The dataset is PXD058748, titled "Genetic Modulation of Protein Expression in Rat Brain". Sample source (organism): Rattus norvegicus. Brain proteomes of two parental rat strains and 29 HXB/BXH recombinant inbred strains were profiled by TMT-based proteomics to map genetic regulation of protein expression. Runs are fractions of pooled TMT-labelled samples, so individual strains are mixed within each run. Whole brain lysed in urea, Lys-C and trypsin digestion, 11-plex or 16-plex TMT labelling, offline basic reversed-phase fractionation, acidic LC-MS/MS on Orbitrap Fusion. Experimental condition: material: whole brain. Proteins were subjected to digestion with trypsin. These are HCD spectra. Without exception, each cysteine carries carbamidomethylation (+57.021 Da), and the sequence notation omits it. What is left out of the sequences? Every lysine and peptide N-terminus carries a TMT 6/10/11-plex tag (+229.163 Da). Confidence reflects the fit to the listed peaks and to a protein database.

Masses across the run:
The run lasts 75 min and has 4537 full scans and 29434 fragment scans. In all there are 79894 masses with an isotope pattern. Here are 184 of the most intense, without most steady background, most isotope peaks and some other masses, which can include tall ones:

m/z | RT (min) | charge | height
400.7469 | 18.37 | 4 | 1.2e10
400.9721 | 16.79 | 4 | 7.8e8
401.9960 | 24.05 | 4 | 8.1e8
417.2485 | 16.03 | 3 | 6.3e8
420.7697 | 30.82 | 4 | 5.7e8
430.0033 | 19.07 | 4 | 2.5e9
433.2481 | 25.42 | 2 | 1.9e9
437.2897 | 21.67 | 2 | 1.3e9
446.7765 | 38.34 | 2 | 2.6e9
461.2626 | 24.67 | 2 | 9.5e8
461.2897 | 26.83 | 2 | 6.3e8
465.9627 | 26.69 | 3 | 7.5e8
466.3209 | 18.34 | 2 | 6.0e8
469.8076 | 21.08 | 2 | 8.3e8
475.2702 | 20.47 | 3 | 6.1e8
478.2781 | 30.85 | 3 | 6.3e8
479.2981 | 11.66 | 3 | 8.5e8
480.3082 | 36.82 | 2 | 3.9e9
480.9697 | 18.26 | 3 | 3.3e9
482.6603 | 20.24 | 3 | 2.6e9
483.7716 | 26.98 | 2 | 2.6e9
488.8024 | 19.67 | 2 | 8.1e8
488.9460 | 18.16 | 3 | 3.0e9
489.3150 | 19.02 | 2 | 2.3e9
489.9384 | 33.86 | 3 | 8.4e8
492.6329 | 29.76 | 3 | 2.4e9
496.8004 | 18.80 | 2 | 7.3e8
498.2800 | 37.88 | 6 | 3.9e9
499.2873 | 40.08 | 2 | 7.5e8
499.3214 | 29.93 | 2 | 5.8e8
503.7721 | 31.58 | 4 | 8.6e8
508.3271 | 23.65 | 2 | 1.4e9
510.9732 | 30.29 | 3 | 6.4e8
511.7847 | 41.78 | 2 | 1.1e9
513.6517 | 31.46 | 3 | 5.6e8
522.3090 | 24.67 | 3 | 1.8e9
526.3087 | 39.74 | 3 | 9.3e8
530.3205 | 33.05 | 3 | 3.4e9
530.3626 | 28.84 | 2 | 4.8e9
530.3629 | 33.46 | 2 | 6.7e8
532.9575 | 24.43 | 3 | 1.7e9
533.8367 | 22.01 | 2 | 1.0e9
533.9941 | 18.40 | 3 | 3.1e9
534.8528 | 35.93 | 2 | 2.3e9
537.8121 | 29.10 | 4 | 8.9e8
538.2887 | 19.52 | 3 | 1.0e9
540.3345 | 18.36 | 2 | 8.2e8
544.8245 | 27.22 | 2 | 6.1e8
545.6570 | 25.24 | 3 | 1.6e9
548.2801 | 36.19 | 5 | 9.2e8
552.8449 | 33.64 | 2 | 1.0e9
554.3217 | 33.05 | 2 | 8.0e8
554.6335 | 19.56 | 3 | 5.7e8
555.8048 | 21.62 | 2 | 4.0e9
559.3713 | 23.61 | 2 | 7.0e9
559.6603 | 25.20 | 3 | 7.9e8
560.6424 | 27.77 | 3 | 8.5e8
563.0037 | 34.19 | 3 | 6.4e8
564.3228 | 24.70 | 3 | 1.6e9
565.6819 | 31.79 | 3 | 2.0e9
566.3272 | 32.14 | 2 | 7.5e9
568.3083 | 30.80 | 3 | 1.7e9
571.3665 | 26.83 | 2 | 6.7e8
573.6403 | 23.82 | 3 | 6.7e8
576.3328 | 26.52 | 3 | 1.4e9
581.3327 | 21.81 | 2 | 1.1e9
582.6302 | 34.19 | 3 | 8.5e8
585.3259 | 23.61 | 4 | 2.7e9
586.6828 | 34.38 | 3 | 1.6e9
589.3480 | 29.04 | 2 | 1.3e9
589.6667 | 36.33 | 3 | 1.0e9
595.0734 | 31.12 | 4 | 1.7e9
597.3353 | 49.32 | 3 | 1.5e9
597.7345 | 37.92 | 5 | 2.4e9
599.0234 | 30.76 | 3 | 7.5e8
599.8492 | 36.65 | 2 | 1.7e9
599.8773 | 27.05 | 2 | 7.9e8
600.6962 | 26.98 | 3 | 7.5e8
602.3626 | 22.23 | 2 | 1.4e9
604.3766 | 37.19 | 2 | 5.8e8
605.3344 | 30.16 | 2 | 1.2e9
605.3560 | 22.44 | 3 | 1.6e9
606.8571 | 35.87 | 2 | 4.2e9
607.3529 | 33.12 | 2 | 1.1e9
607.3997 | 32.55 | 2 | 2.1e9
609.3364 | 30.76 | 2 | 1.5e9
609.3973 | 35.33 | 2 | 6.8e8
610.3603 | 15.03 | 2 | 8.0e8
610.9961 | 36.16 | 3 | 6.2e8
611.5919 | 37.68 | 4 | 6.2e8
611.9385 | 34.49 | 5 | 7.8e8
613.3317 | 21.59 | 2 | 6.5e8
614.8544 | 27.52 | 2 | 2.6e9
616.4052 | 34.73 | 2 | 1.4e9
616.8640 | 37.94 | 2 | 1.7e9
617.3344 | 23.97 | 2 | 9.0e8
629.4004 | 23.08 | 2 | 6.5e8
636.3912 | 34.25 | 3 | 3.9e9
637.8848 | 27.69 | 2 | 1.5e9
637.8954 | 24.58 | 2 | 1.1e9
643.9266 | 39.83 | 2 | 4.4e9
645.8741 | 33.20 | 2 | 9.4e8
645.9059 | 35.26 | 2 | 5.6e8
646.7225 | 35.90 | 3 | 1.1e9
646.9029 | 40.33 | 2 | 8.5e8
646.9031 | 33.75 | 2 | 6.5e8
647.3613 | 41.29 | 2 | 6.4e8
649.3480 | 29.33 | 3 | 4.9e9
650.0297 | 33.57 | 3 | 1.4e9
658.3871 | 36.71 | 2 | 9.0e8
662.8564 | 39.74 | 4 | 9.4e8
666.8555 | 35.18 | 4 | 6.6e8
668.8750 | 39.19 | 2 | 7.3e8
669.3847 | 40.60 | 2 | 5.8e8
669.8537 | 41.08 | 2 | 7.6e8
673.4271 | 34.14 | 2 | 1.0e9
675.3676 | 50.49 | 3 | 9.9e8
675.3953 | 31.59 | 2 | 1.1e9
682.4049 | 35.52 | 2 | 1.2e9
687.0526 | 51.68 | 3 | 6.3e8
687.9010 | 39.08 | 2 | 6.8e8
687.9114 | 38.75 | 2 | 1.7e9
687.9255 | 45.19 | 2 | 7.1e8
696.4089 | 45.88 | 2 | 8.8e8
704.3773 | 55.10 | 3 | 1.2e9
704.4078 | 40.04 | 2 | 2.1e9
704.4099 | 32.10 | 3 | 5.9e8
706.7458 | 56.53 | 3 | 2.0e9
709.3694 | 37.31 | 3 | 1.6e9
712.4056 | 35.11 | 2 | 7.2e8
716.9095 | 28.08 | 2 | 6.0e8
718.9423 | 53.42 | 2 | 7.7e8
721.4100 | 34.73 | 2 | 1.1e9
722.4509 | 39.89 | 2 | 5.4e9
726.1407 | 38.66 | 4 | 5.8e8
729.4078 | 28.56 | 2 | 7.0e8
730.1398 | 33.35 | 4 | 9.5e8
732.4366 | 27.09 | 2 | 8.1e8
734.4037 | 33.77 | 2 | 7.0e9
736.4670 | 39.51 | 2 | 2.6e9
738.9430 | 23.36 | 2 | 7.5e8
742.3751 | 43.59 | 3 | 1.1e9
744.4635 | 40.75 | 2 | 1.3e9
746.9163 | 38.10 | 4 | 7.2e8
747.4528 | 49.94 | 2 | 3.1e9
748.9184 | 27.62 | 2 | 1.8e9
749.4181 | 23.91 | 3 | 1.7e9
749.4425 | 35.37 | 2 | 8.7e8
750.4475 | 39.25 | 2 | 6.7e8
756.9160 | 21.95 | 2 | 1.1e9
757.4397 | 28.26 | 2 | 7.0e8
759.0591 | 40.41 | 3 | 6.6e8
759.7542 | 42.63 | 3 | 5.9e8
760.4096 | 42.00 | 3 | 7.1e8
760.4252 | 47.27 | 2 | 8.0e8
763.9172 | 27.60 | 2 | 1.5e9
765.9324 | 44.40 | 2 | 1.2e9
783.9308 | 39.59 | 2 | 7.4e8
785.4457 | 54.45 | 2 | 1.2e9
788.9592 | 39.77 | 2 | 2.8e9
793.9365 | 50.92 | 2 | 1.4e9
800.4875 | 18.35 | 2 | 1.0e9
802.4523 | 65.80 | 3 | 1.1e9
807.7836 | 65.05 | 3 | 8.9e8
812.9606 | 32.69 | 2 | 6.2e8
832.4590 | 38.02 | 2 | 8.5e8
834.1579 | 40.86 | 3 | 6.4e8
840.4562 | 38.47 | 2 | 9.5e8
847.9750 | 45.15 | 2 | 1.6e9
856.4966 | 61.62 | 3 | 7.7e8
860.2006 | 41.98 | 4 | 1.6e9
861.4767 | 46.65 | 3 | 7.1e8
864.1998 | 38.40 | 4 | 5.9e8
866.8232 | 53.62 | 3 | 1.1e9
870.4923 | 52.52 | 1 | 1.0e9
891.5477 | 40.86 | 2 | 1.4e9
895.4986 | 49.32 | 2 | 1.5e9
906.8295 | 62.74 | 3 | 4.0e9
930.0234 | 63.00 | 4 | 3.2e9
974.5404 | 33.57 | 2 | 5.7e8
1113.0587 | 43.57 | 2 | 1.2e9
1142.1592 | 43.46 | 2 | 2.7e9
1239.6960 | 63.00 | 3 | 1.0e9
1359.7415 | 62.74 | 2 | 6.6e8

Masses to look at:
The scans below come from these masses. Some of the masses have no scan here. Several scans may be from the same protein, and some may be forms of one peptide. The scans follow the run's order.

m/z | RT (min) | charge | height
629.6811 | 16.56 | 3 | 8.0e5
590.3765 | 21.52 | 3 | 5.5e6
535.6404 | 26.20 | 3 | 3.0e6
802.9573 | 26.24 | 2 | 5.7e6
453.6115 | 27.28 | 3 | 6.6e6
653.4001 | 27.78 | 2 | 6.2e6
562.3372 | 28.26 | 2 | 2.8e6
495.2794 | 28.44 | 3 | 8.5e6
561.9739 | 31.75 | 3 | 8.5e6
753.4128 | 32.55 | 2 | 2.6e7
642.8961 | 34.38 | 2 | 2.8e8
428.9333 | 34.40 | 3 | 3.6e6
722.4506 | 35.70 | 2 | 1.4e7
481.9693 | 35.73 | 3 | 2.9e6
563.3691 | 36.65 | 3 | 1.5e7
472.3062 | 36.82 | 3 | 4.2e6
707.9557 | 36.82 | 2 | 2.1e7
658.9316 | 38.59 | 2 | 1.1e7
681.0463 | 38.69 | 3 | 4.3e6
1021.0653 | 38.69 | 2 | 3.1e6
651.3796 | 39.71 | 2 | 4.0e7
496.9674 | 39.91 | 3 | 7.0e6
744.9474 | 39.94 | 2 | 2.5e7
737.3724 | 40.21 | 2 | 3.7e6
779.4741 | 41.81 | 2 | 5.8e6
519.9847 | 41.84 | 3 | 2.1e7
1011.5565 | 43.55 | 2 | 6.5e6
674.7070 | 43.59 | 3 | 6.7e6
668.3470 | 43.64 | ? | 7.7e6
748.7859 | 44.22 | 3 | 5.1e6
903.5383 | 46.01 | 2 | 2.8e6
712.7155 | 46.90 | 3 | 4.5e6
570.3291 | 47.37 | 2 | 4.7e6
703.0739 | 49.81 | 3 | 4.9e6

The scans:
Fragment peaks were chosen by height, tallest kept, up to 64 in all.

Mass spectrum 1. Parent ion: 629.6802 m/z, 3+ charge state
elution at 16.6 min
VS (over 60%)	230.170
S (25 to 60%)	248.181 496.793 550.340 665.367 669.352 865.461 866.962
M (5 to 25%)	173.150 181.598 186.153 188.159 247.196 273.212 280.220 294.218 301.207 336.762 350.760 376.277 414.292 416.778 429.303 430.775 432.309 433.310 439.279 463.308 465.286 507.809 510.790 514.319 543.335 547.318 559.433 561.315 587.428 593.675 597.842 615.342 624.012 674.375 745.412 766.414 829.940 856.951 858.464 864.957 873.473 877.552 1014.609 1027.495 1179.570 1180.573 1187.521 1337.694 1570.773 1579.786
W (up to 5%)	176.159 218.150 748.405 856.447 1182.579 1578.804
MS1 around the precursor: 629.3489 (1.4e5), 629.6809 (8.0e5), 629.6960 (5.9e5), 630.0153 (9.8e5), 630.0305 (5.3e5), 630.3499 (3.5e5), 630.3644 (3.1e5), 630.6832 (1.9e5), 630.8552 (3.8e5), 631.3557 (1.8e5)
Possible identities:
* KLCCTTDSSK | firm
Source protein: Phosphodiesterase (Pde8b, A0A8I5ZTX5)
Peak labels: whole tag = 230.170, y3 = 550.340, b7 2+ = 669.352, y4 = 665.367, y1 = 376.277, y5 = 766.414, y2 = 463.308, b1 2+ = 294.218, b1 = 587.428, b3 2+ = 430.775, b5 2+ = 561.315, b2 2+ = 350.760, precursor-NH3 3+ = 624.012, b4 2+ = 510.790, y8 = 1187.521, y7 = 1027.495, a1 = 559.433, b7 = 1337.694, y5-H2O = 748.405

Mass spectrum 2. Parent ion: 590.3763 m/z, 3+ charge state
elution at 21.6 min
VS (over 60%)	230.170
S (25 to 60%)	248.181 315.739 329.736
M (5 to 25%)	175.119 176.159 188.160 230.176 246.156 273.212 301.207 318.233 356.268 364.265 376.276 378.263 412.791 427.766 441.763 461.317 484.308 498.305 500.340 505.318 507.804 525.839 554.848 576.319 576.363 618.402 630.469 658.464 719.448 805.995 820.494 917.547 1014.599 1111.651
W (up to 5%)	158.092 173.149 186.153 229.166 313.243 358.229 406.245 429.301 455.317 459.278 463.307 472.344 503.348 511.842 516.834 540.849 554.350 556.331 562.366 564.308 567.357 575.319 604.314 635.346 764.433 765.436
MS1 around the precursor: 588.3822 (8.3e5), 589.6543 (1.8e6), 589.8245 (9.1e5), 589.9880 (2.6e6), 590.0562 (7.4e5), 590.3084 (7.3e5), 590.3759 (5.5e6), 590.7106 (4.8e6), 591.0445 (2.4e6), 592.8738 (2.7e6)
Possible identities:
* AKPPPTTLEK | firm
Source protein: Zinc transporter ZIP12 (Slc39a12, A0ABK0LAK9)
Peak labels: whole tag = 230.170, b2 2+ = 329.736, y1 = 376.276, y6 = 917.547, b2 = 658.464, b3 2+ = 378.263, y2 = 505.318, b1 = 301.207, y7 2+ = 507.804, y7 = 1014.599, y8 = 1111.651, y3 = 618.402, a1 = 273.212, y4 = 719.448, a2 = 630.469, y5 = 820.494, b6 2+ = 525.839, b7 2+ = 576.363, y6 2+ = 459.278, b7-H2O 2+ = 567.357, y8 2+ = 556.331, b6-H2O 2+ = 516.834

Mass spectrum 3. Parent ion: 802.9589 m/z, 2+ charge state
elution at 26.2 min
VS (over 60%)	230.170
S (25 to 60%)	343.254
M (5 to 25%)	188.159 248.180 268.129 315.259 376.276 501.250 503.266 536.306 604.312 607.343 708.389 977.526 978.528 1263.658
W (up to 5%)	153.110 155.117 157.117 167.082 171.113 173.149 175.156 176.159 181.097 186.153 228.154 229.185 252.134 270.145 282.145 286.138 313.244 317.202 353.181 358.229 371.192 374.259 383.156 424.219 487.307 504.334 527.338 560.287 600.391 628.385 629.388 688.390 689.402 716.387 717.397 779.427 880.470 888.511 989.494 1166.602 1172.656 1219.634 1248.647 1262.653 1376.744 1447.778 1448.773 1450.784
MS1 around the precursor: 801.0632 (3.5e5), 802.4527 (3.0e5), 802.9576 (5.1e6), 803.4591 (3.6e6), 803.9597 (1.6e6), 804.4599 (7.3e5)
Possible identities:
* LPSTPTATACK | firm
Source protein: La ribonucleoprotein 4B (Larp4b, A0A8I6AUI4)
Peak labels: whole tag = 230.170, b1 = 343.254, a1 = 315.259, y1 = 376.276, y2 = 536.306, y7 = 977.526, y3 = 607.343, y4 = 708.389, int. PST-H2O = 268.129, y5 = 779.427, b3 = 527.338, y10 = 1262.653, int. PTA-H2O = 252.134, a4 = 600.391, y6 = 880.470, b4 = 628.385, int. TPTA = 371.192, int. PST = 286.138, int. PTA = 270.145

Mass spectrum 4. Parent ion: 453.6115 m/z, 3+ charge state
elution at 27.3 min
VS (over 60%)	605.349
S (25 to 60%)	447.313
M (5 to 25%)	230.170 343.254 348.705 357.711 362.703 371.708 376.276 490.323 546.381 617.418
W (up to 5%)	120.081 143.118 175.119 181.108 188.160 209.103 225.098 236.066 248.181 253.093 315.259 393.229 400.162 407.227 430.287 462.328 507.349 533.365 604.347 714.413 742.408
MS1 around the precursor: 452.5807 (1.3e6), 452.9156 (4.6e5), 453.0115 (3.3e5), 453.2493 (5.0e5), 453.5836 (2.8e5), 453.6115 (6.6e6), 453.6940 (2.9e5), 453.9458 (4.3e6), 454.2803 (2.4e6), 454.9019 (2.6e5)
Possible identities:
* LFDHAVAK | firm
Source protein: Long-chain-fatty-acid--CoA ligase 4 (Acsl4, O35547)
Peak labels: b3 = 605.349, y2 = 447.313, b4 2+ = 371.708, whole tag = 230.170, y3 = 546.381, y1 = 376.276, b1 = 343.254, b2 = 490.323, y4 = 617.418, b4-H2O 2+ = 362.703, a1 = 315.259, b4 = 742.408, a2 = 462.328, imm F = 120.081, b5 2+ = 407.227, int. DH-CO = 225.098, int. HA = 209.103, a4 = 714.413, int. HA-CO = 181.108, y2-NH3 = 430.287, int. FDH = 400.162, int. DH = 253.093

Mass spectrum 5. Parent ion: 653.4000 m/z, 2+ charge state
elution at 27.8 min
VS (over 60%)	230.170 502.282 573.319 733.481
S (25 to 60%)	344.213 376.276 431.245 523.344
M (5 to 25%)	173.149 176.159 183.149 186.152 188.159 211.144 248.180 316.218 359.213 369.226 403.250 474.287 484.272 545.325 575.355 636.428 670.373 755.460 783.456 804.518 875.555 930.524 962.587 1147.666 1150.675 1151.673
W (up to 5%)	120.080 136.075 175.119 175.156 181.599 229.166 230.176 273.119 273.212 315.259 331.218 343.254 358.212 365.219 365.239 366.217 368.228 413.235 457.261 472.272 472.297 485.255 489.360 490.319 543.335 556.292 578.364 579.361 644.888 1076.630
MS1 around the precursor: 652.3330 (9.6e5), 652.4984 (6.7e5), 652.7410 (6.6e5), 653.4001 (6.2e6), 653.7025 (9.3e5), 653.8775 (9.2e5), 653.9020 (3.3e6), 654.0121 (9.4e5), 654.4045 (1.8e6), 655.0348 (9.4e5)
Possible identities:
* NSAAPIFK | firm
Source protein: HECT-type E3 ubiquitin transferase (Hecw1, A6K9C4)
Peak labels: whole tag = 230.170, y4 = 733.481, b3 = 502.282, b4 = 573.319, y2 = 523.344, b2 = 431.245, y1 = 376.276, b1 = 344.213, a3 = 474.287, a2 = 403.250, a4 = 545.325, y5 = 804.518, b6 = 783.456, a1 = 316.218, int. PI-CO = 183.149, y3 = 636.428, b5 = 670.373, a6 = 755.460, y7 = 962.587, y6 = 875.555, b3-H2O = 484.272, int. PI = 211.144, b7 = 930.524, b2-H2O = 413.235, precursor-NH3 2+ = 644.888, b4-NH3 = 556.292, int. PIF = 358.212, b3-NH3 = 485.255, imm F = 120.080

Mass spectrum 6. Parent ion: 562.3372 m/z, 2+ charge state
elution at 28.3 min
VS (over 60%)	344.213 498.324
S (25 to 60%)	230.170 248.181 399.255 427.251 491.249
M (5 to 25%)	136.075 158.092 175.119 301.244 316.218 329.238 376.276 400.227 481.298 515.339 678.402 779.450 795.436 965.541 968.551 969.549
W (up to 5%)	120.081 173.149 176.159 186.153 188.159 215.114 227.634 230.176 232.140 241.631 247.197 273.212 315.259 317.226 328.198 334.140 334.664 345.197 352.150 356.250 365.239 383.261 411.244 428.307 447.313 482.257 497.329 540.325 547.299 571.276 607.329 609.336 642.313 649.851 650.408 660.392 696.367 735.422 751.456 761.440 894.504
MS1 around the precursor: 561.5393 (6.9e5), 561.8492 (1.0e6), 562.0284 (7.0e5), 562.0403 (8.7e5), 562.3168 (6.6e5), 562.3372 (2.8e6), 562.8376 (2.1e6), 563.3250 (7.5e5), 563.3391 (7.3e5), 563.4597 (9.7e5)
Possible identities:
* VVSYTLGR | firm
Source protein: HECT-type E3 ubiquitin transferase (Hecw1, A6K9C4)
Peak labels: whole tag = 230.170, y1 = 175.119, y7 = 795.436, b1 = 329.238, b5 = 779.450, imm Y = 136.075, b3 = 515.339, a1 = 301.244, b4 = 678.402, y1-NH3 = 158.092, b2 = 428.307, y6 = 696.367, b5-H2O = 761.440, y2-NH3 = 215.114, y3-NH3 = 328.198, b4-H2O = 660.392, a4 = 650.408, y2 = 232.140, y5 = 609.336, b3-H2O = 497.329, a5 = 751.456

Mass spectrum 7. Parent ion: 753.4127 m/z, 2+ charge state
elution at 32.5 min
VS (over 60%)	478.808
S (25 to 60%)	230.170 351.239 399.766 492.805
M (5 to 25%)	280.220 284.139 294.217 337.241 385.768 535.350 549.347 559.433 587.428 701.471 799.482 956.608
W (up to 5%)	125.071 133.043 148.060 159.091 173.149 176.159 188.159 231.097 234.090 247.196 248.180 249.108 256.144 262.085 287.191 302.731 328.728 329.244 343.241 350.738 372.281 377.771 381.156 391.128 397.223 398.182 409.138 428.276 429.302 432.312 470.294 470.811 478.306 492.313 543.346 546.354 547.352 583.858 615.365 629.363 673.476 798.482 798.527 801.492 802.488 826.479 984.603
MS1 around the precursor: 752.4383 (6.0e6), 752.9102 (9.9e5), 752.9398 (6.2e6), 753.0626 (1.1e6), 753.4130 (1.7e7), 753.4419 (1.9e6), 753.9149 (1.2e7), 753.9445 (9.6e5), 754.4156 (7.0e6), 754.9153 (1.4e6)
Possible identities:
* KNPWLCTE | firm
Source protein: Septin-11 (Septin11, B3GNI6)
Peak labels: b4 2+ = 492.805, whole tag = 230.170, b2 = 701.471, b5 2+ = 549.347, b1 = 587.428, a4 = 956.608, a1 = 559.433, y2 = 249.108, a2 = 673.476, b4 = 984.603, imm W = 159.091, int. NPW = 398.182, y1 = 148.060, int. PWL = 397.223, b6 2+ = 629.363, b3 = 798.527, imm C(cam) = 133.043, y3 = 409.138, y3-H2O = 391.128, y2-H2O = 231.097

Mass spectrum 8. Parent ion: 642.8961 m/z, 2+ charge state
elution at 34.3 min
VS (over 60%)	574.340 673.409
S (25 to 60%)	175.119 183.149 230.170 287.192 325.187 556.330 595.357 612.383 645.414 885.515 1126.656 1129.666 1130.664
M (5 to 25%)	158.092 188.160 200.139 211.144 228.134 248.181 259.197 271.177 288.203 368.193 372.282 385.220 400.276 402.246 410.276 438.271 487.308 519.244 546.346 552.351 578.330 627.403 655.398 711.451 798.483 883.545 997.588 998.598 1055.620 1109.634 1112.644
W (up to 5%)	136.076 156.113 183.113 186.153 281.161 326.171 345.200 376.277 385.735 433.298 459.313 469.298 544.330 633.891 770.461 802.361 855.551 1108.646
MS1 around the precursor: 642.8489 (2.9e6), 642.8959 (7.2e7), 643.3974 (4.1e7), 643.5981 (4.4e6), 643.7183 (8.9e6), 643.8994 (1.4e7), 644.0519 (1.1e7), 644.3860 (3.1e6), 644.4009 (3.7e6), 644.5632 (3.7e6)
Possible identities:
* GISSVPINLR | firm
Source protein: Dynamin-3 (Dnm3, Q08877)
Peak labels: b5 = 673.409, b4 = 574.340, int. PIN = 325.187, y1 = 175.119, a5 = 645.414, whole tag = 230.170, y5 = 612.383, b1 = 287.192, y5-NH3 = 595.357, b4-H2O = 556.330, y8 = 885.515, int. PI-CO = 183.149, a2 = 372.282, b3 = 487.308, y3-NH3 = 385.220, a4 = 546.346, b2 = 400.276, int. IN-CO = 200.139, b5-H2O = 655.398, int. PI = 211.144, int. PINL = 438.271, y1-NH3 = 158.092, y2 = 288.203, y7 = 798.483, int. IN = 228.134, b7 = 883.545, a1 = 259.197, y9 = 998.598, y2-NH3 = 271.177, y6 = 711.451, b8 = 997.588, y3 = 402.246, b6 = 770.461, precursor-H2O 2+ = 633.891, b3-H2O = 469.298, a7 = 855.551, a3 = 459.313

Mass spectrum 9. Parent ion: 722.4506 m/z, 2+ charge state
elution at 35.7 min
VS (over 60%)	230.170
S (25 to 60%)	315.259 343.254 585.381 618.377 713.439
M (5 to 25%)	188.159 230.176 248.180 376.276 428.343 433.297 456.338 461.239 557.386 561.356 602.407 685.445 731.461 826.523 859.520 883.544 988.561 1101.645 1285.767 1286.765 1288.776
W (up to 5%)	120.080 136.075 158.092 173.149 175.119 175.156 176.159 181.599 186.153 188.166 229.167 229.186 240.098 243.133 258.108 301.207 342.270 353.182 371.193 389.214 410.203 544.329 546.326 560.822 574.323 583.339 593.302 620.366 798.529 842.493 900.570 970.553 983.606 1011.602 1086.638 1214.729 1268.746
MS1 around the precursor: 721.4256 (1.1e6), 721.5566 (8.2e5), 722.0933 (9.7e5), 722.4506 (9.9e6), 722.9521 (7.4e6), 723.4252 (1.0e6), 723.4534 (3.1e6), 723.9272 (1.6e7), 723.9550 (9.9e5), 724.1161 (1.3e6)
Possible identities:
* LIEQLGQGK | firm
Source protein: Protein phosphatase 4, regulatory subunit 4 (Ppp4r4, A0A8I6ADF5)
Peak labels: whole tag = 230.170, b1 = 343.254, b4 = 713.439, y4 = 618.377, b3 = 585.381, a1 = 315.259, b2 = 456.338, y2 = 433.297, y1 = 376.276, y5 = 731.461, a4 = 685.445, y7 = 988.561, y8 = 1101.645, y3 = 561.356, b5 = 826.523, a2 = 428.343, a3 = 557.386, y6 = 859.520, b6 = 883.544, y3-NH3 = 544.329, a5 = 798.529, b7 = 1011.602, y6-NH3 = 842.493, y7-H2O = 970.553, int. IEQ = 371.193, int. EQ-H2O = 240.098, a7 = 983.606, int. IE = 243.133, int. IEQ-H2O = 353.182, int. EQ = 258.108

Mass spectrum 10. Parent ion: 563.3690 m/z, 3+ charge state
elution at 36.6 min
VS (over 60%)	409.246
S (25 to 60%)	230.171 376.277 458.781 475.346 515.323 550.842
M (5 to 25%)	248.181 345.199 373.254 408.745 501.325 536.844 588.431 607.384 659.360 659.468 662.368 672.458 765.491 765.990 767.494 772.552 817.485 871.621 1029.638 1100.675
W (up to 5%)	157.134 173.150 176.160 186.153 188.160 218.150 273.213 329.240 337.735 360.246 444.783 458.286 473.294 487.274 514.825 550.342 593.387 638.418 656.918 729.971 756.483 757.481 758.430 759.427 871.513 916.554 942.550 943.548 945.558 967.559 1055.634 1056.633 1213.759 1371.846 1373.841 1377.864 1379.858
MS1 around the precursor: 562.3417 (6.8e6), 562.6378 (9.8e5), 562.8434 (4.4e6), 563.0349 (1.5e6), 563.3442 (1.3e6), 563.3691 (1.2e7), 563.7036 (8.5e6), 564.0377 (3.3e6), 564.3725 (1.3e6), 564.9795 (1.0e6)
Possible identities:
* DKDVLAIVK | firm
Source protein: Protein phosphatase 4, regulatory subunit 4 (Ppp4r4, A0A8I6ADF5)
Peak labels: b3 2+ = 409.246, b6 2+ = 550.842, b5 2+ = 515.323, whole tag = 230.171, b4 2+ = 458.781, y1 = 376.277, y2 = 475.346, y4 = 659.468, y3 = 588.431, b7 2+ = 607.384, b6 = 1100.675, b3 = 817.485, y5 = 772.552, y8 2+ = 672.458, y6 = 871.621, b1 = 345.199, b5 = 1029.638, b4 = 916.554, b7 = 1213.759, b8 2+ = 656.918, int. KD = 473.294

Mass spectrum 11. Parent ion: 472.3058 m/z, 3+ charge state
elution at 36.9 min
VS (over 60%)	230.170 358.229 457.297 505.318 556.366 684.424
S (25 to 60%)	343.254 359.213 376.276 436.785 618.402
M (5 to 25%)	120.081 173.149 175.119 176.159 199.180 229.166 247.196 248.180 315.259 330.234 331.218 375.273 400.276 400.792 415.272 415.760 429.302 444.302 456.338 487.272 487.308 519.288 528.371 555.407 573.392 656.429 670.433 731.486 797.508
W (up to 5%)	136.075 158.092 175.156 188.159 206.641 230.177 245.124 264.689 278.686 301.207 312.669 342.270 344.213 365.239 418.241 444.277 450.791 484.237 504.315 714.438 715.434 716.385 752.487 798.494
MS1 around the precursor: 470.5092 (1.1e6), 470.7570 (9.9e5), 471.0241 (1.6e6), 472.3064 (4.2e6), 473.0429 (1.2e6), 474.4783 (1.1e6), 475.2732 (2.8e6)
Possible identities:
* QVVQLIEK | firm
Source protein: Mast/stem cell growth factor receptor (Kit, Q63116)
Peak labels: b2 = 457.297, whole tag = 230.170, y2 = 505.318, b1 = 358.229, b3 = 556.366, b4 = 684.424, y1 = 376.276, y3 = 618.402, a2 = 429.302, a1 = 330.234, y2-H2O = 487.308, b5 = 797.508, y4 = 731.486, a4 = 656.429, a3 = 528.371

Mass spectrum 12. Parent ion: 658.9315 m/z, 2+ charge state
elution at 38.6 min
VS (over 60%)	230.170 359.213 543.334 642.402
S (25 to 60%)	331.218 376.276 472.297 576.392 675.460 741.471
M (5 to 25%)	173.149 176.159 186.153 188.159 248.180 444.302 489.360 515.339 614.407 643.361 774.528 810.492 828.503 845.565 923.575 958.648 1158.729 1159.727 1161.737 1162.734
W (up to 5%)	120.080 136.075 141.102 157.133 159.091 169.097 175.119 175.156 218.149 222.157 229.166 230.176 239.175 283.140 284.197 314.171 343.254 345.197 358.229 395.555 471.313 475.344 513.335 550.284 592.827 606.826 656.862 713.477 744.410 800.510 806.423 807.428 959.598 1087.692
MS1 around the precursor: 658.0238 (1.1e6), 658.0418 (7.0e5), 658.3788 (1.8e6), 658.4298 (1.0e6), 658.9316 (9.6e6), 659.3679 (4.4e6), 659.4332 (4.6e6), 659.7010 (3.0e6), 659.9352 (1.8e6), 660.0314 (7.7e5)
Possible identities:
* ELAVVSLK | firm
Source protein: Kaptin (Actin binding protein) (Predicted), isoform CRA_a (Kptn, B2RYG4)
Peak labels: b3 = 543.334, whole tag = 230.170, b1 = 359.213, b4 = 642.402, b2 = 472.297, y1 = 376.276, y3 = 576.392, a1 = 331.218, y4 = 675.460, b5 = 741.471, y2 = 489.360, a2 = 444.302, b6 = 828.503, y6 = 845.565, y5 = 774.528, a4 = 614.407, a3 = 515.339, y7 = 958.648, b6-H2O = 810.492, b7-H2O = 923.575, a5 = 713.477, y7-NH3 2+ = 471.313, a6 = 800.510, int. LAV = 284.197

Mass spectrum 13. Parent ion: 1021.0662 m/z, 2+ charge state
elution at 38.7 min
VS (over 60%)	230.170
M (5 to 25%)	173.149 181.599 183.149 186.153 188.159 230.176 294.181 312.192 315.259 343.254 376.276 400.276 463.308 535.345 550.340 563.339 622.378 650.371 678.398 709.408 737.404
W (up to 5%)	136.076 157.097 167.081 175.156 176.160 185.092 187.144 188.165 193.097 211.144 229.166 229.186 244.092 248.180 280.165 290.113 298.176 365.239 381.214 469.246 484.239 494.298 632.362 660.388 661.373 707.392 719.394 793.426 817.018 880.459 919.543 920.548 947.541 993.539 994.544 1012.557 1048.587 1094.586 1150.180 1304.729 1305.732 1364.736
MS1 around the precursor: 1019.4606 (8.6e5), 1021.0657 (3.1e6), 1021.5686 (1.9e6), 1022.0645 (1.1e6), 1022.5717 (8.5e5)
Possible identities:
* IGYSSPLTLSDQSSK | firm
Source protein: Long-chain-fatty-acid--CoA ligase 4 (Acsl4, O35547)
Peak labels: whole tag = 230.170, b2 = 400.276, a1 = 315.259, a3 = 535.345, b1 = 343.254, b3 = 563.339, y4 = 678.398, y1 = 376.276, b5 = 737.404, b4 = 650.371, a5 = 709.408, int. PL-CO = 183.149, y3 = 550.340, y2 = 463.308, int. PLT = 312.192, a4 = 622.378, int. PLT-H2O = 294.181, y6 = 880.459, y4-NH3 = 661.373, b5-H2O = 719.394, int. PL = 211.144, a7 M+1 = 920.548, imm Y = 136.076, a7 = 919.543, b8 = 1048.587, b7 = 947.541, y7 M+1 = 994.544, y5 = 793.426, y7 = 993.539, b4-H2O = 632.362, y8 = 1094.586, y4-H2O = 660.388, int. SP-CO = 157.097, int. DQ = 244.092, precursor-NH3 2+ = 1012.557, y10 = 1304.729, int. SPL = 298.176, int. SP = 185.092, int. SP-H2O = 167.081, int. SPL-H2O = 280.165

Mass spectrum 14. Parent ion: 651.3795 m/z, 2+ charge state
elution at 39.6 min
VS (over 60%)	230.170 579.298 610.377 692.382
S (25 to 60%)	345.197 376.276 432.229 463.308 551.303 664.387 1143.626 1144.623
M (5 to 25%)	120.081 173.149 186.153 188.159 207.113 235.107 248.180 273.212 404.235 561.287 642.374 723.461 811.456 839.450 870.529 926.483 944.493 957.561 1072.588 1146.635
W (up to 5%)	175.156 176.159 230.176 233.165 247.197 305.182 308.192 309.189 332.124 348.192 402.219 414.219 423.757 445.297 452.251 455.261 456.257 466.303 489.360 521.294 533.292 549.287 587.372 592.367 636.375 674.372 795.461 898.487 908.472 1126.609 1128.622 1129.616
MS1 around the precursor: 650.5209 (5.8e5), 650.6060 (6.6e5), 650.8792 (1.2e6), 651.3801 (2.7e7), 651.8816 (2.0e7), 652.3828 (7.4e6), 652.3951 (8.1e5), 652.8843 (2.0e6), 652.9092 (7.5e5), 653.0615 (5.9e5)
Possible identities:
* DSFIFSK | firm
Source protein: Mast/stem cell growth factor receptor (Kit, Q63116)
Peak labels: b3 = 579.298, whole tag = 230.170, b4 = 692.382, y3 = 610.377, a3 = 551.303, b2 = 432.229, b1 = 345.197, y2 = 463.308, y1 = 376.276, a4 = 664.387, y6 = 957.561, b5 = 839.450, y4 = 723.461, a2 = 404.235, a5 = 811.456, y5 = 870.529, b6 = 926.483, b3-H2O = 561.287, imm F = 120.081, int. SF-CO = 207.113, int. SF = 235.107, precursor-H2O 2+ = 642.374, b2-H2O = 414.219, a6 = 898.487, int. SFI = 348.192, b6-H2O = 908.472, y2-H2O = 445.297, y3-H2O = 592.367, b4-H2O = 674.372

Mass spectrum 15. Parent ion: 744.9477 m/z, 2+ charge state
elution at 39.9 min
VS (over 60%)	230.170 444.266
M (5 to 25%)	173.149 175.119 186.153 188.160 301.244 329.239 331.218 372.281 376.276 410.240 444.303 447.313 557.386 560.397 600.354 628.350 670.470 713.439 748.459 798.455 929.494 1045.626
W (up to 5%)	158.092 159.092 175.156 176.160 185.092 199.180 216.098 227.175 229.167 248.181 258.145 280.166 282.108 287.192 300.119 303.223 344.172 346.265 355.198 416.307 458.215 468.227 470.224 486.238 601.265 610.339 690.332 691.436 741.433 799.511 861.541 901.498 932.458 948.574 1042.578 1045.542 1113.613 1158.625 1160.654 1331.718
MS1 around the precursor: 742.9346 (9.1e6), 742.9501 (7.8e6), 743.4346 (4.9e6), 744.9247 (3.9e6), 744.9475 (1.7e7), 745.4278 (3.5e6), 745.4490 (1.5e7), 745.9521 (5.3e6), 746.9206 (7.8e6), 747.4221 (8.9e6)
Possible identities:
* VDPSLGMIAK | firm
Source protein: Carnitine O-palmitoyltransferase 1, liver isoform (Cpt1a, P32198)
Peak labels: whole tag = 230.170, b2 = 444.266, a1 = 301.244, b1 = 329.239, y1 = 376.276, y2 = 447.313, y8 = 1045.626, b6 = 798.455, y5 = 748.459, y3 = 560.397, b7 = 929.494, b4 = 628.350, a5 = 713.439, a4 = 600.354, int. PSLG = 355.198, int. DPS-H2O = 282.108, int. PSLGM = 486.238, y6 = 861.541, int. PS = 185.092, a7 = 901.498, b5 = 741.433, y4 = 691.436, int. DPS = 300.119, y9 = 1160.654, b8 = 1042.578, y7 = 948.574, int. SLG = 258.145, b4-H2O = 610.339, b9 = 1113.613

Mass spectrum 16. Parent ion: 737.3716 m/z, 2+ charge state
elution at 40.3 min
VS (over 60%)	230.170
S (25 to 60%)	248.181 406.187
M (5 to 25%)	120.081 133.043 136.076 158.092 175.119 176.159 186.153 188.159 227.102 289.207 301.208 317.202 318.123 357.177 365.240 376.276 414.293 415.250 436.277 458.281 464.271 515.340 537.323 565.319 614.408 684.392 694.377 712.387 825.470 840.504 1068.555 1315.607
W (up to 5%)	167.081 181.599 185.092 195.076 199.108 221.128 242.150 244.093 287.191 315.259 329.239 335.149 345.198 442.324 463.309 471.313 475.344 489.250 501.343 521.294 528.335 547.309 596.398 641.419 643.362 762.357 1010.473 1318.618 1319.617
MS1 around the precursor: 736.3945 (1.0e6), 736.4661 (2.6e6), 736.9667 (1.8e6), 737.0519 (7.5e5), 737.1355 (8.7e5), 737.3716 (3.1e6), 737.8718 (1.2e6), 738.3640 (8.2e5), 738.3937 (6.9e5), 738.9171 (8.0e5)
Possible identities:
* SFTFLQDACR | firm
Source protein: Cullin-9 (Cul9, A0A0G2K652)
Peak labels: whole tag = 230.170, y3 = 406.187, y1 = 175.119, b4 = 712.387, b3 = 565.319, imm F = 120.081, a4 = 684.392, b1 = 317.202, y1-NH3 = 158.092, y2-NH3 = 318.123, b5 = 825.470, a1 = 289.207, b2 = 464.271, a3 = 537.323, imm C(cam) = 133.043, a2 = 436.277, b4-H2O = 694.377, int. LQD = 357.177, b7 = 1068.555, y2 = 335.149, b3-H2O = 547.309, y6 = 762.357, y8 = 1010.473

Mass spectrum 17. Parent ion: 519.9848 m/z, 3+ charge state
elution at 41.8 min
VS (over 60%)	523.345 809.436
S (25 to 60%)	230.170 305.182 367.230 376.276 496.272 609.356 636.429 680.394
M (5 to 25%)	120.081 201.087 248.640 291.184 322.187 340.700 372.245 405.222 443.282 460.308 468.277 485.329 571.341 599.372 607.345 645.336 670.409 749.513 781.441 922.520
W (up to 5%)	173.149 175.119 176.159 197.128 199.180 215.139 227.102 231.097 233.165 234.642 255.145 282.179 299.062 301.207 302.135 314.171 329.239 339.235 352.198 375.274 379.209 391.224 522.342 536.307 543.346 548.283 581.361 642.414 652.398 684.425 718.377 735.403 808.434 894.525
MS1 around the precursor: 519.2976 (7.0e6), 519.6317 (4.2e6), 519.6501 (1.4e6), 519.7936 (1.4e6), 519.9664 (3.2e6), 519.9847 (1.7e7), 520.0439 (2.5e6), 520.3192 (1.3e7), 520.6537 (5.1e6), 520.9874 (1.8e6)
Possible identities:
* HELAEIIFK | firm
Source protein: Small ribosomal subunit protein uS17m (Mrps17, A6J0Q4)
Peak labels: y2 = 523.345, b5 = 809.436, b2 = 496.272, y1 = 376.276, b4 = 680.394, y3 = 636.429, b3 = 609.356, b3 2+ = 305.182, whole tag = 230.170, b1 = 367.230, b4 2+ = 340.700, b5 2+ = 405.222, b2 2+ = 248.640, a5 = 781.441, imm F = 120.081, b6 = 922.520, int. AE = 201.087, a2 = 468.277, y4 = 749.513, a3 = 581.361, a1 = 339.235, a4 = 652.398, a6 = 894.525, int. ELA = 314.171
Probably co-isolated: AALNALQPPEFR/3 at m/z 519.30, with y1 = 175.119, y2 = 322.187, b2 = 372.245, b3 = 485.329, y4 = 548.283, b4 = 599.372, y5 = 645.336, b5 = 670.409

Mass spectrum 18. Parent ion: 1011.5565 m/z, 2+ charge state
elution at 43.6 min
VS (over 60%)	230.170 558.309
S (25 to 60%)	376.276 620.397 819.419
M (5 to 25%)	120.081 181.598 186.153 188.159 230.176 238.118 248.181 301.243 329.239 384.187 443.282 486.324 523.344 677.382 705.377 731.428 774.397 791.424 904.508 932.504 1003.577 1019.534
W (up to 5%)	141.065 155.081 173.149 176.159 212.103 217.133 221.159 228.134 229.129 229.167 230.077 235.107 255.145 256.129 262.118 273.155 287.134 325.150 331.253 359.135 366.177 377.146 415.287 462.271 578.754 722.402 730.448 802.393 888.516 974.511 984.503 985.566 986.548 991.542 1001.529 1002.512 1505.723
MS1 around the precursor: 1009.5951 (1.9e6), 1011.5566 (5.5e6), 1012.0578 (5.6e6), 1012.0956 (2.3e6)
Possible identities:
* VNDFNLSPGTQPFK | firm
Source protein: Eukaryotic translation initiation factor 2A (Eif2a, A0A8I6GH40)
Peak labels: whole tag = 230.170, b3 = 558.309, y3 = 620.397, b5 = 819.419, y1 = 376.276, a1 = 301.243, b1 = 329.239, b4 = 705.377, b2 = 443.282, b6 = 932.504, y2 = 523.344, a5 = 791.424, a6 = 904.508, int. PGT-H2O = 238.118, imm F = 120.081, y7 = 1003.577, b7 = 1019.534, y4-NH3 = 731.428, int. PGTQ = 384.187, a4 = 677.382, int. NDF = 377.146, int. ND = 230.077, int. PG = 155.081, int. PGT = 256.129, b5-NH3 = 802.393, a7 = 991.542, b7-H2O = 1001.529, y4-H2O = 730.448, y7-NH3 = 986.548, int. FN = 262.118, int. NL = 228.134, a2 = 415.287, b7-NH3 = 1002.512, y6-H2O = 888.516, int. GTQ = 287.134, y7-H2O = 985.566

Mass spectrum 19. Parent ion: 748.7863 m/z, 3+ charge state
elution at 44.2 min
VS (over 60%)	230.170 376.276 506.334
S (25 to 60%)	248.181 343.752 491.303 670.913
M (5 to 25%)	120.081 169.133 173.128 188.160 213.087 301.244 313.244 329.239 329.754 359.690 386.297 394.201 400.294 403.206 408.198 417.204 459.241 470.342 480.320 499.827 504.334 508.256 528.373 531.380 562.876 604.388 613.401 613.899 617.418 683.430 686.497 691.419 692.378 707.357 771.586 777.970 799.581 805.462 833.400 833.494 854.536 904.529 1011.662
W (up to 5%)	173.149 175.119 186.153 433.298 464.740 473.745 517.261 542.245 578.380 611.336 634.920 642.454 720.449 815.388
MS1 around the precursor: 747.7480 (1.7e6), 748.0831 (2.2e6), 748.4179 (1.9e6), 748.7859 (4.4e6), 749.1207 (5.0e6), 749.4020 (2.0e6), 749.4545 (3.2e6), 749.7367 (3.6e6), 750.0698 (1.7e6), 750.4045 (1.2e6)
Possible identities:
* VKIPDLTDVNSIDK | firm
Source protein: Gamma-aminobutyric acid receptor subunit beta-1 (Gabrb1, P15431)
Peak labels: b5 2+ = 506.334, whole tag = 230.170, y1 = 376.276, b8 2+ = 670.913, y2 = 491.303, b2 2+ = 343.752, b3 2+ = 400.294, b2 = 686.497, y5 = 805.462, y3 = 604.388, y4 = 691.419, b1 = 329.239, a1 = 301.244, b3 = 799.581, b5 = 1011.662, b6 2+ = 562.876, int. PD = 213.087, b7 2+ = 613.401, a3 = 771.586, y6 = 904.529, int. KIPD = 683.430, int. PDLTD = 542.245, b9 2+ = 720.449

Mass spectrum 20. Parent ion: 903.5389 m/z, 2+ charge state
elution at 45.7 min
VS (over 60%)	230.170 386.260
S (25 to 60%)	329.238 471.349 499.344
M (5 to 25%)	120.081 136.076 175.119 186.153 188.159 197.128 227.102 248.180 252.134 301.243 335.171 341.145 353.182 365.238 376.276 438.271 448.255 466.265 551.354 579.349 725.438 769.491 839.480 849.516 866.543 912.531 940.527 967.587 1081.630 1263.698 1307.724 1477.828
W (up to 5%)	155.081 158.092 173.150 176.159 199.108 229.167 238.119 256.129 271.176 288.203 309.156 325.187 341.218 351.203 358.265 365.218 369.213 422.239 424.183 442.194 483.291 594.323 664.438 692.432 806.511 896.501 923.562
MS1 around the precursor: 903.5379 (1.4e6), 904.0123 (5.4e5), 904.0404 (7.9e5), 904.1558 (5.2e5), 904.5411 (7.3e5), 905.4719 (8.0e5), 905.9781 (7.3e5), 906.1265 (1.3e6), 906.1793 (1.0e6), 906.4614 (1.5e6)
Possible identities:
* VGLPENTPPGTLLLR | firm
Source protein: Protocadherin gamma-C5 (Pcdhgc5, C6JUM5)
Peak labels: whole tag = 230.170, b2 = 386.260, a3 = 471.349, b3 = 499.344, b1 = 329.238, a1 = 301.243, y1 = 175.119, y8 = 866.543, y12 = 1307.724, y8-NH3 = 849.516, int. PPGTLL = 579.349, int. PEN = 341.145, int. PPGTL = 466.265, b6 = 839.480, int. TPPG = 353.182, b5 = 725.438, b7 = 940.527, y14 = 1477.828, y10 = 1081.630, int. PPG = 252.134, y7 = 769.491, a7 = 912.531, y9 = 967.587, int. PE = 227.102, int. PGT = 256.129, int. PGT-H2O = 238.119, a2 = 358.265, int. PGTL = 369.213, int. TP = 199.108, int. PG = 155.081, y2-NH3 = 271.176, int. PENT = 442.194, y1-NH3 = 158.092, y2 = 288.203

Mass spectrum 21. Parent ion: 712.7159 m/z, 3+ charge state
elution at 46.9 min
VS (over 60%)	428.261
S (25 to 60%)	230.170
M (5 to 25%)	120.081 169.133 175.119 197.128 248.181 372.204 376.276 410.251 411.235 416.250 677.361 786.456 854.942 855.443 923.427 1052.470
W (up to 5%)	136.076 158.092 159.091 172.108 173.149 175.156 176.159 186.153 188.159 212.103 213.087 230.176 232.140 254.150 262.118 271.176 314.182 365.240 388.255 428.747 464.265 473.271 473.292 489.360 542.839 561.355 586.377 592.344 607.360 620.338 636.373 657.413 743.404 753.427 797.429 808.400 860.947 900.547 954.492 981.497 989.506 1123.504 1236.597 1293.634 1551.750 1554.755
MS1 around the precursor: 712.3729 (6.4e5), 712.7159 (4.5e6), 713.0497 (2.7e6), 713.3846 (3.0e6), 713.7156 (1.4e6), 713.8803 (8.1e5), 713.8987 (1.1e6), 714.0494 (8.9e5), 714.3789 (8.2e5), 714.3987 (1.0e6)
Possible identities:
* WGFGMDEALKDPVGR | firm
Source protein: Regulator of G-protein signaling 7 (Rgs7, A0A8I5YBW3)
Peak labels: y4 = 428.261, whole tag = 230.170, b6 = 923.427, y1 = 175.119, b11 2+ M+1 = 855.443, b11 2+ = 854.942, imm F = 120.081, int. PV-CO = 169.133, b4 = 677.361, b1 = 416.250, y4-H2O = 410.251, int. PV = 197.128, y4-NH3 = 411.235, b7 = 1052.470, b8 = 1123.504, b3 = 620.338, y2 = 232.140, imm W = 159.091, int. KD = 473.292, y1-NH3 = 158.092, a1 = 388.255, y9 2+ = 607.360, int. ALKD = 657.413, b2 = 473.271, b10 2+ = 797.429, y14 2+ = 860.947, b5 = 808.400, a3 = 592.344, int. LKD = 586.377, b9 = 1236.597, int. DP = 213.087, int. PVG = 254.150, y3-NH3 = 314.182, y8 2+ = 542.839, int. GFG = 262.118, y6 = 900.547

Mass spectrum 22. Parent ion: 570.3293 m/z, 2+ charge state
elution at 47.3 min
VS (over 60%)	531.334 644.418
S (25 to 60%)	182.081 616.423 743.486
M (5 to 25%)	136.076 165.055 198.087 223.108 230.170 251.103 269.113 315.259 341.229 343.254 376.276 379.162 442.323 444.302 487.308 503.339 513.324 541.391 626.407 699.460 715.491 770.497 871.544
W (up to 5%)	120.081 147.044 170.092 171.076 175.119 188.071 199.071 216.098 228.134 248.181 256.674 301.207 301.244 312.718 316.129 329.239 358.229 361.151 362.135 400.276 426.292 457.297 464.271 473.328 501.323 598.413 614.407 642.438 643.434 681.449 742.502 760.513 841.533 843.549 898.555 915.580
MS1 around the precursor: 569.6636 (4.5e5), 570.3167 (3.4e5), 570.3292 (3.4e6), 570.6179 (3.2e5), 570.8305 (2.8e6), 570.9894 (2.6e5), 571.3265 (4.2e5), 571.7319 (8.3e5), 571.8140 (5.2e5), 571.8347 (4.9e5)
Possible identities:
* LTSLVQSY | firm
Source protein: Regulator of G-protein signaling 7 (Rgs7, A0A8I5YBW3)
Peak labels: b4 = 644.418, b3 = 531.334, b5 = 743.486, a4 = 616.423, y1 = 182.081, whole tag = 230.170, b4-H2O = 626.407, b3-H2O = 513.324, b1 = 343.254, imm Y = 136.076, y2 = 269.113, b2 = 444.302, a3 = 503.339, a1 = 315.259, b6 = 871.544, y3-H2O = 379.162, a5 = 715.491, y2-H2O = 251.103, int. QS-H2O = 198.087, int. VQ = 228.134, int. QS = 216.098, a6 = 843.549, b2-H2O = 426.292

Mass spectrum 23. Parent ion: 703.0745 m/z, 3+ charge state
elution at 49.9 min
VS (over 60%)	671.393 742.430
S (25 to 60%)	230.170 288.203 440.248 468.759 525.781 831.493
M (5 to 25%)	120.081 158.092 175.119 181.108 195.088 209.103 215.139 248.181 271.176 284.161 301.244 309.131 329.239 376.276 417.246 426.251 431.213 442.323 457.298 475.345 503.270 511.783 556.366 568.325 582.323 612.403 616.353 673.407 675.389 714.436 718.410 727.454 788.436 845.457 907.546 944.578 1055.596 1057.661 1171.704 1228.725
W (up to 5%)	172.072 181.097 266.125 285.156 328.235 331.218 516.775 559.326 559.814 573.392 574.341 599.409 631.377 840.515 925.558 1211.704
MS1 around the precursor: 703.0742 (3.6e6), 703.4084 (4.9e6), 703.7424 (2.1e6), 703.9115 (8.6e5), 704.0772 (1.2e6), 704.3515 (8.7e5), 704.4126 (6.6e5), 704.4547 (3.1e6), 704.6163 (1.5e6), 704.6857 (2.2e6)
Possible identities:
* VQVDAHGNILLSTLEIR | firm
Source protein: Gamma-aminobutyric acid receptor subunit beta-1 (Gabrb1, P15431)
Peak labels: b4 = 671.393, b5 = 742.430, b8 2+ = 525.781, b7 2+ = 468.759, y2 = 288.203, b6 2+ = 440.248, y7 = 831.493, whole tag = 230.170, y8 = 944.578, y6 = 718.410, b2 = 457.298, y1 = 175.119, b1 = 329.239, y11 = 1228.725, b9 2+ = 582.323, b3 = 556.366, y3 = 417.246, int. AH = 209.103, y9 = 1057.661, a1 = 301.244, y10 = 1171.704, y1-NH3 = 158.092, int. STLE = 431.213, a5 = 714.436, int. HGN = 309.131, int. AH-CO = 181.108, int. TL = 215.139, y2-NH3 = 271.176, int. HG = 195.088, b8-H2O 2+ = 516.775, int. GNI = 285.156, int. GN = 172.072, int. AHG = 266.125, y11-NH3 = 1211.704, y5 = 631.377

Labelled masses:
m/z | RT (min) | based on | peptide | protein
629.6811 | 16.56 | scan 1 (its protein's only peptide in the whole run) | KLCCTTDSSK | Pde8b (rests on one peptide)
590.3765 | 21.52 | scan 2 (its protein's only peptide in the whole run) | AKPPPTTLEK | Slc39a12 (rests on one peptide)
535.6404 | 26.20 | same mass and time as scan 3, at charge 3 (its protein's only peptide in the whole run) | LPSTPTATACK | Larp4b (rests on one peptide)
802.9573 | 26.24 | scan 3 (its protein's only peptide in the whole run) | LPSTPTATACK | Larp4b (rests on one peptide)
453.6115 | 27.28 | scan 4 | LFDHAVAK | Acsl4
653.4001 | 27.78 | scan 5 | NSAAPIFK | Hecw1
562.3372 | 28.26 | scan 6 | VVSYTLGR | Hecw1
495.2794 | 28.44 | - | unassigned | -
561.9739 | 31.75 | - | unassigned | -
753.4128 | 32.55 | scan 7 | KNPWLCTE | Septin11
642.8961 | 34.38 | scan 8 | GISSVPINLR | Dnm3
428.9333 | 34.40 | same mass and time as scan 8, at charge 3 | GISSVPINLR | Dnm3
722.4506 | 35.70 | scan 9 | LIEQLGQGK | Ppp4r4
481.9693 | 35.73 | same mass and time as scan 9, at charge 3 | LIEQLGQGK | Ppp4r4
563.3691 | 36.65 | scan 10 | DKDVLAIVK | Ppp4r4
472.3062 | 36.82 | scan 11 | QVVQLIEK | Kit
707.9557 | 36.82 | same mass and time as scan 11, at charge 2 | QVVQLIEK | Kit
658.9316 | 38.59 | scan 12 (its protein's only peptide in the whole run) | ELAVVSLK | Kptn (rests on one peptide)
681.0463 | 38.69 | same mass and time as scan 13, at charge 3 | IGYSSPLTLSDQSSK | Acsl4
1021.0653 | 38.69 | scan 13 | IGYSSPLTLSDQSSK | Acsl4
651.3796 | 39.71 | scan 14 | DSFIFSK | Kit
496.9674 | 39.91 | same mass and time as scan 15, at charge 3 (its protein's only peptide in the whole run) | VDPSLGMIAK | Cpt1a (rests on one peptide)
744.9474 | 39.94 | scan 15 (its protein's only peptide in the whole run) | VDPSLGMIAK | Cpt1a (rests on one peptide)
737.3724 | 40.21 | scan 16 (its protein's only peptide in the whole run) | SFTFLQDACR | Cul9 (rests on one peptide)
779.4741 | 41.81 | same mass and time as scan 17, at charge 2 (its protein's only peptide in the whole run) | HELAEIIFK | Mrps17 (rests on one peptide)
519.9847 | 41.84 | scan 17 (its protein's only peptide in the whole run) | HELAEIIFK | Mrps17 (rests on one peptide)
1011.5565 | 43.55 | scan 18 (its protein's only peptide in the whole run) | VNDFNLSPGTQPFK | Eif2a (rests on one peptide)
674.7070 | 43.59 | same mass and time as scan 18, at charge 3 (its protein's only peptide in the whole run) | VNDFNLSPGTQPFK | Eif2a (rests on one peptide)
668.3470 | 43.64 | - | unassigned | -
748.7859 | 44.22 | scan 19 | VKIPDLTDVNSIDK | Gabrb1
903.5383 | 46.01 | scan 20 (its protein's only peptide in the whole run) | VGLPENTPPGTLLLR | Pcdhgc5 (rests on one peptide)
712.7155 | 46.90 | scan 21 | WGFGMDEALKDPVGR | Rgs7
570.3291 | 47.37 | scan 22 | LTSLVQSY | Rgs7
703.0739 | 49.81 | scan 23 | VQVDAHGNILLSTLEIR | Gabrb1

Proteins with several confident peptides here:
- Scans 4 and 13: 2 peptides of Long-chain-fatty-acid--CoA ligase 4 (Acsl4, O35547). These scans cover residues 82-89 and 340-354 of its 711 residues.
- Scans 5 and 6: 2 peptides of HECT-type E3 ubiquitin transferase (Hecw1, A6K9C4). These scans cover residues 182-189 and 319-326 of its 1603 residues.
- Scans 9 and 10: 2 peptides of Protein phosphatase 4, regulatory subunit 4 (Ppp4r4, A0A8I6ADF5). These scans cover residues 572-580 and 663-671 of its 972 residues.
- Scans 11 and 14: 2 peptides of Mast/stem cell growth factor receptor (Kit, Q63116). These scans cover residues 689-695 and 920-927 of its 978 residues.
- Scans 19 and 23: 2 peptides of Gamma-aminobutyric acid receptor subunit beta-1 (Gabrb1, P15431). These scans cover residues 359-375 and 438-451 of its 474 residues.
- Scans 21 and 22: 2 peptides of Regulator of G-protein signaling 7 (Rgs7, A0A8I5YBW3). These scans cover residues 330-344 and 462-469 of its 469 residues.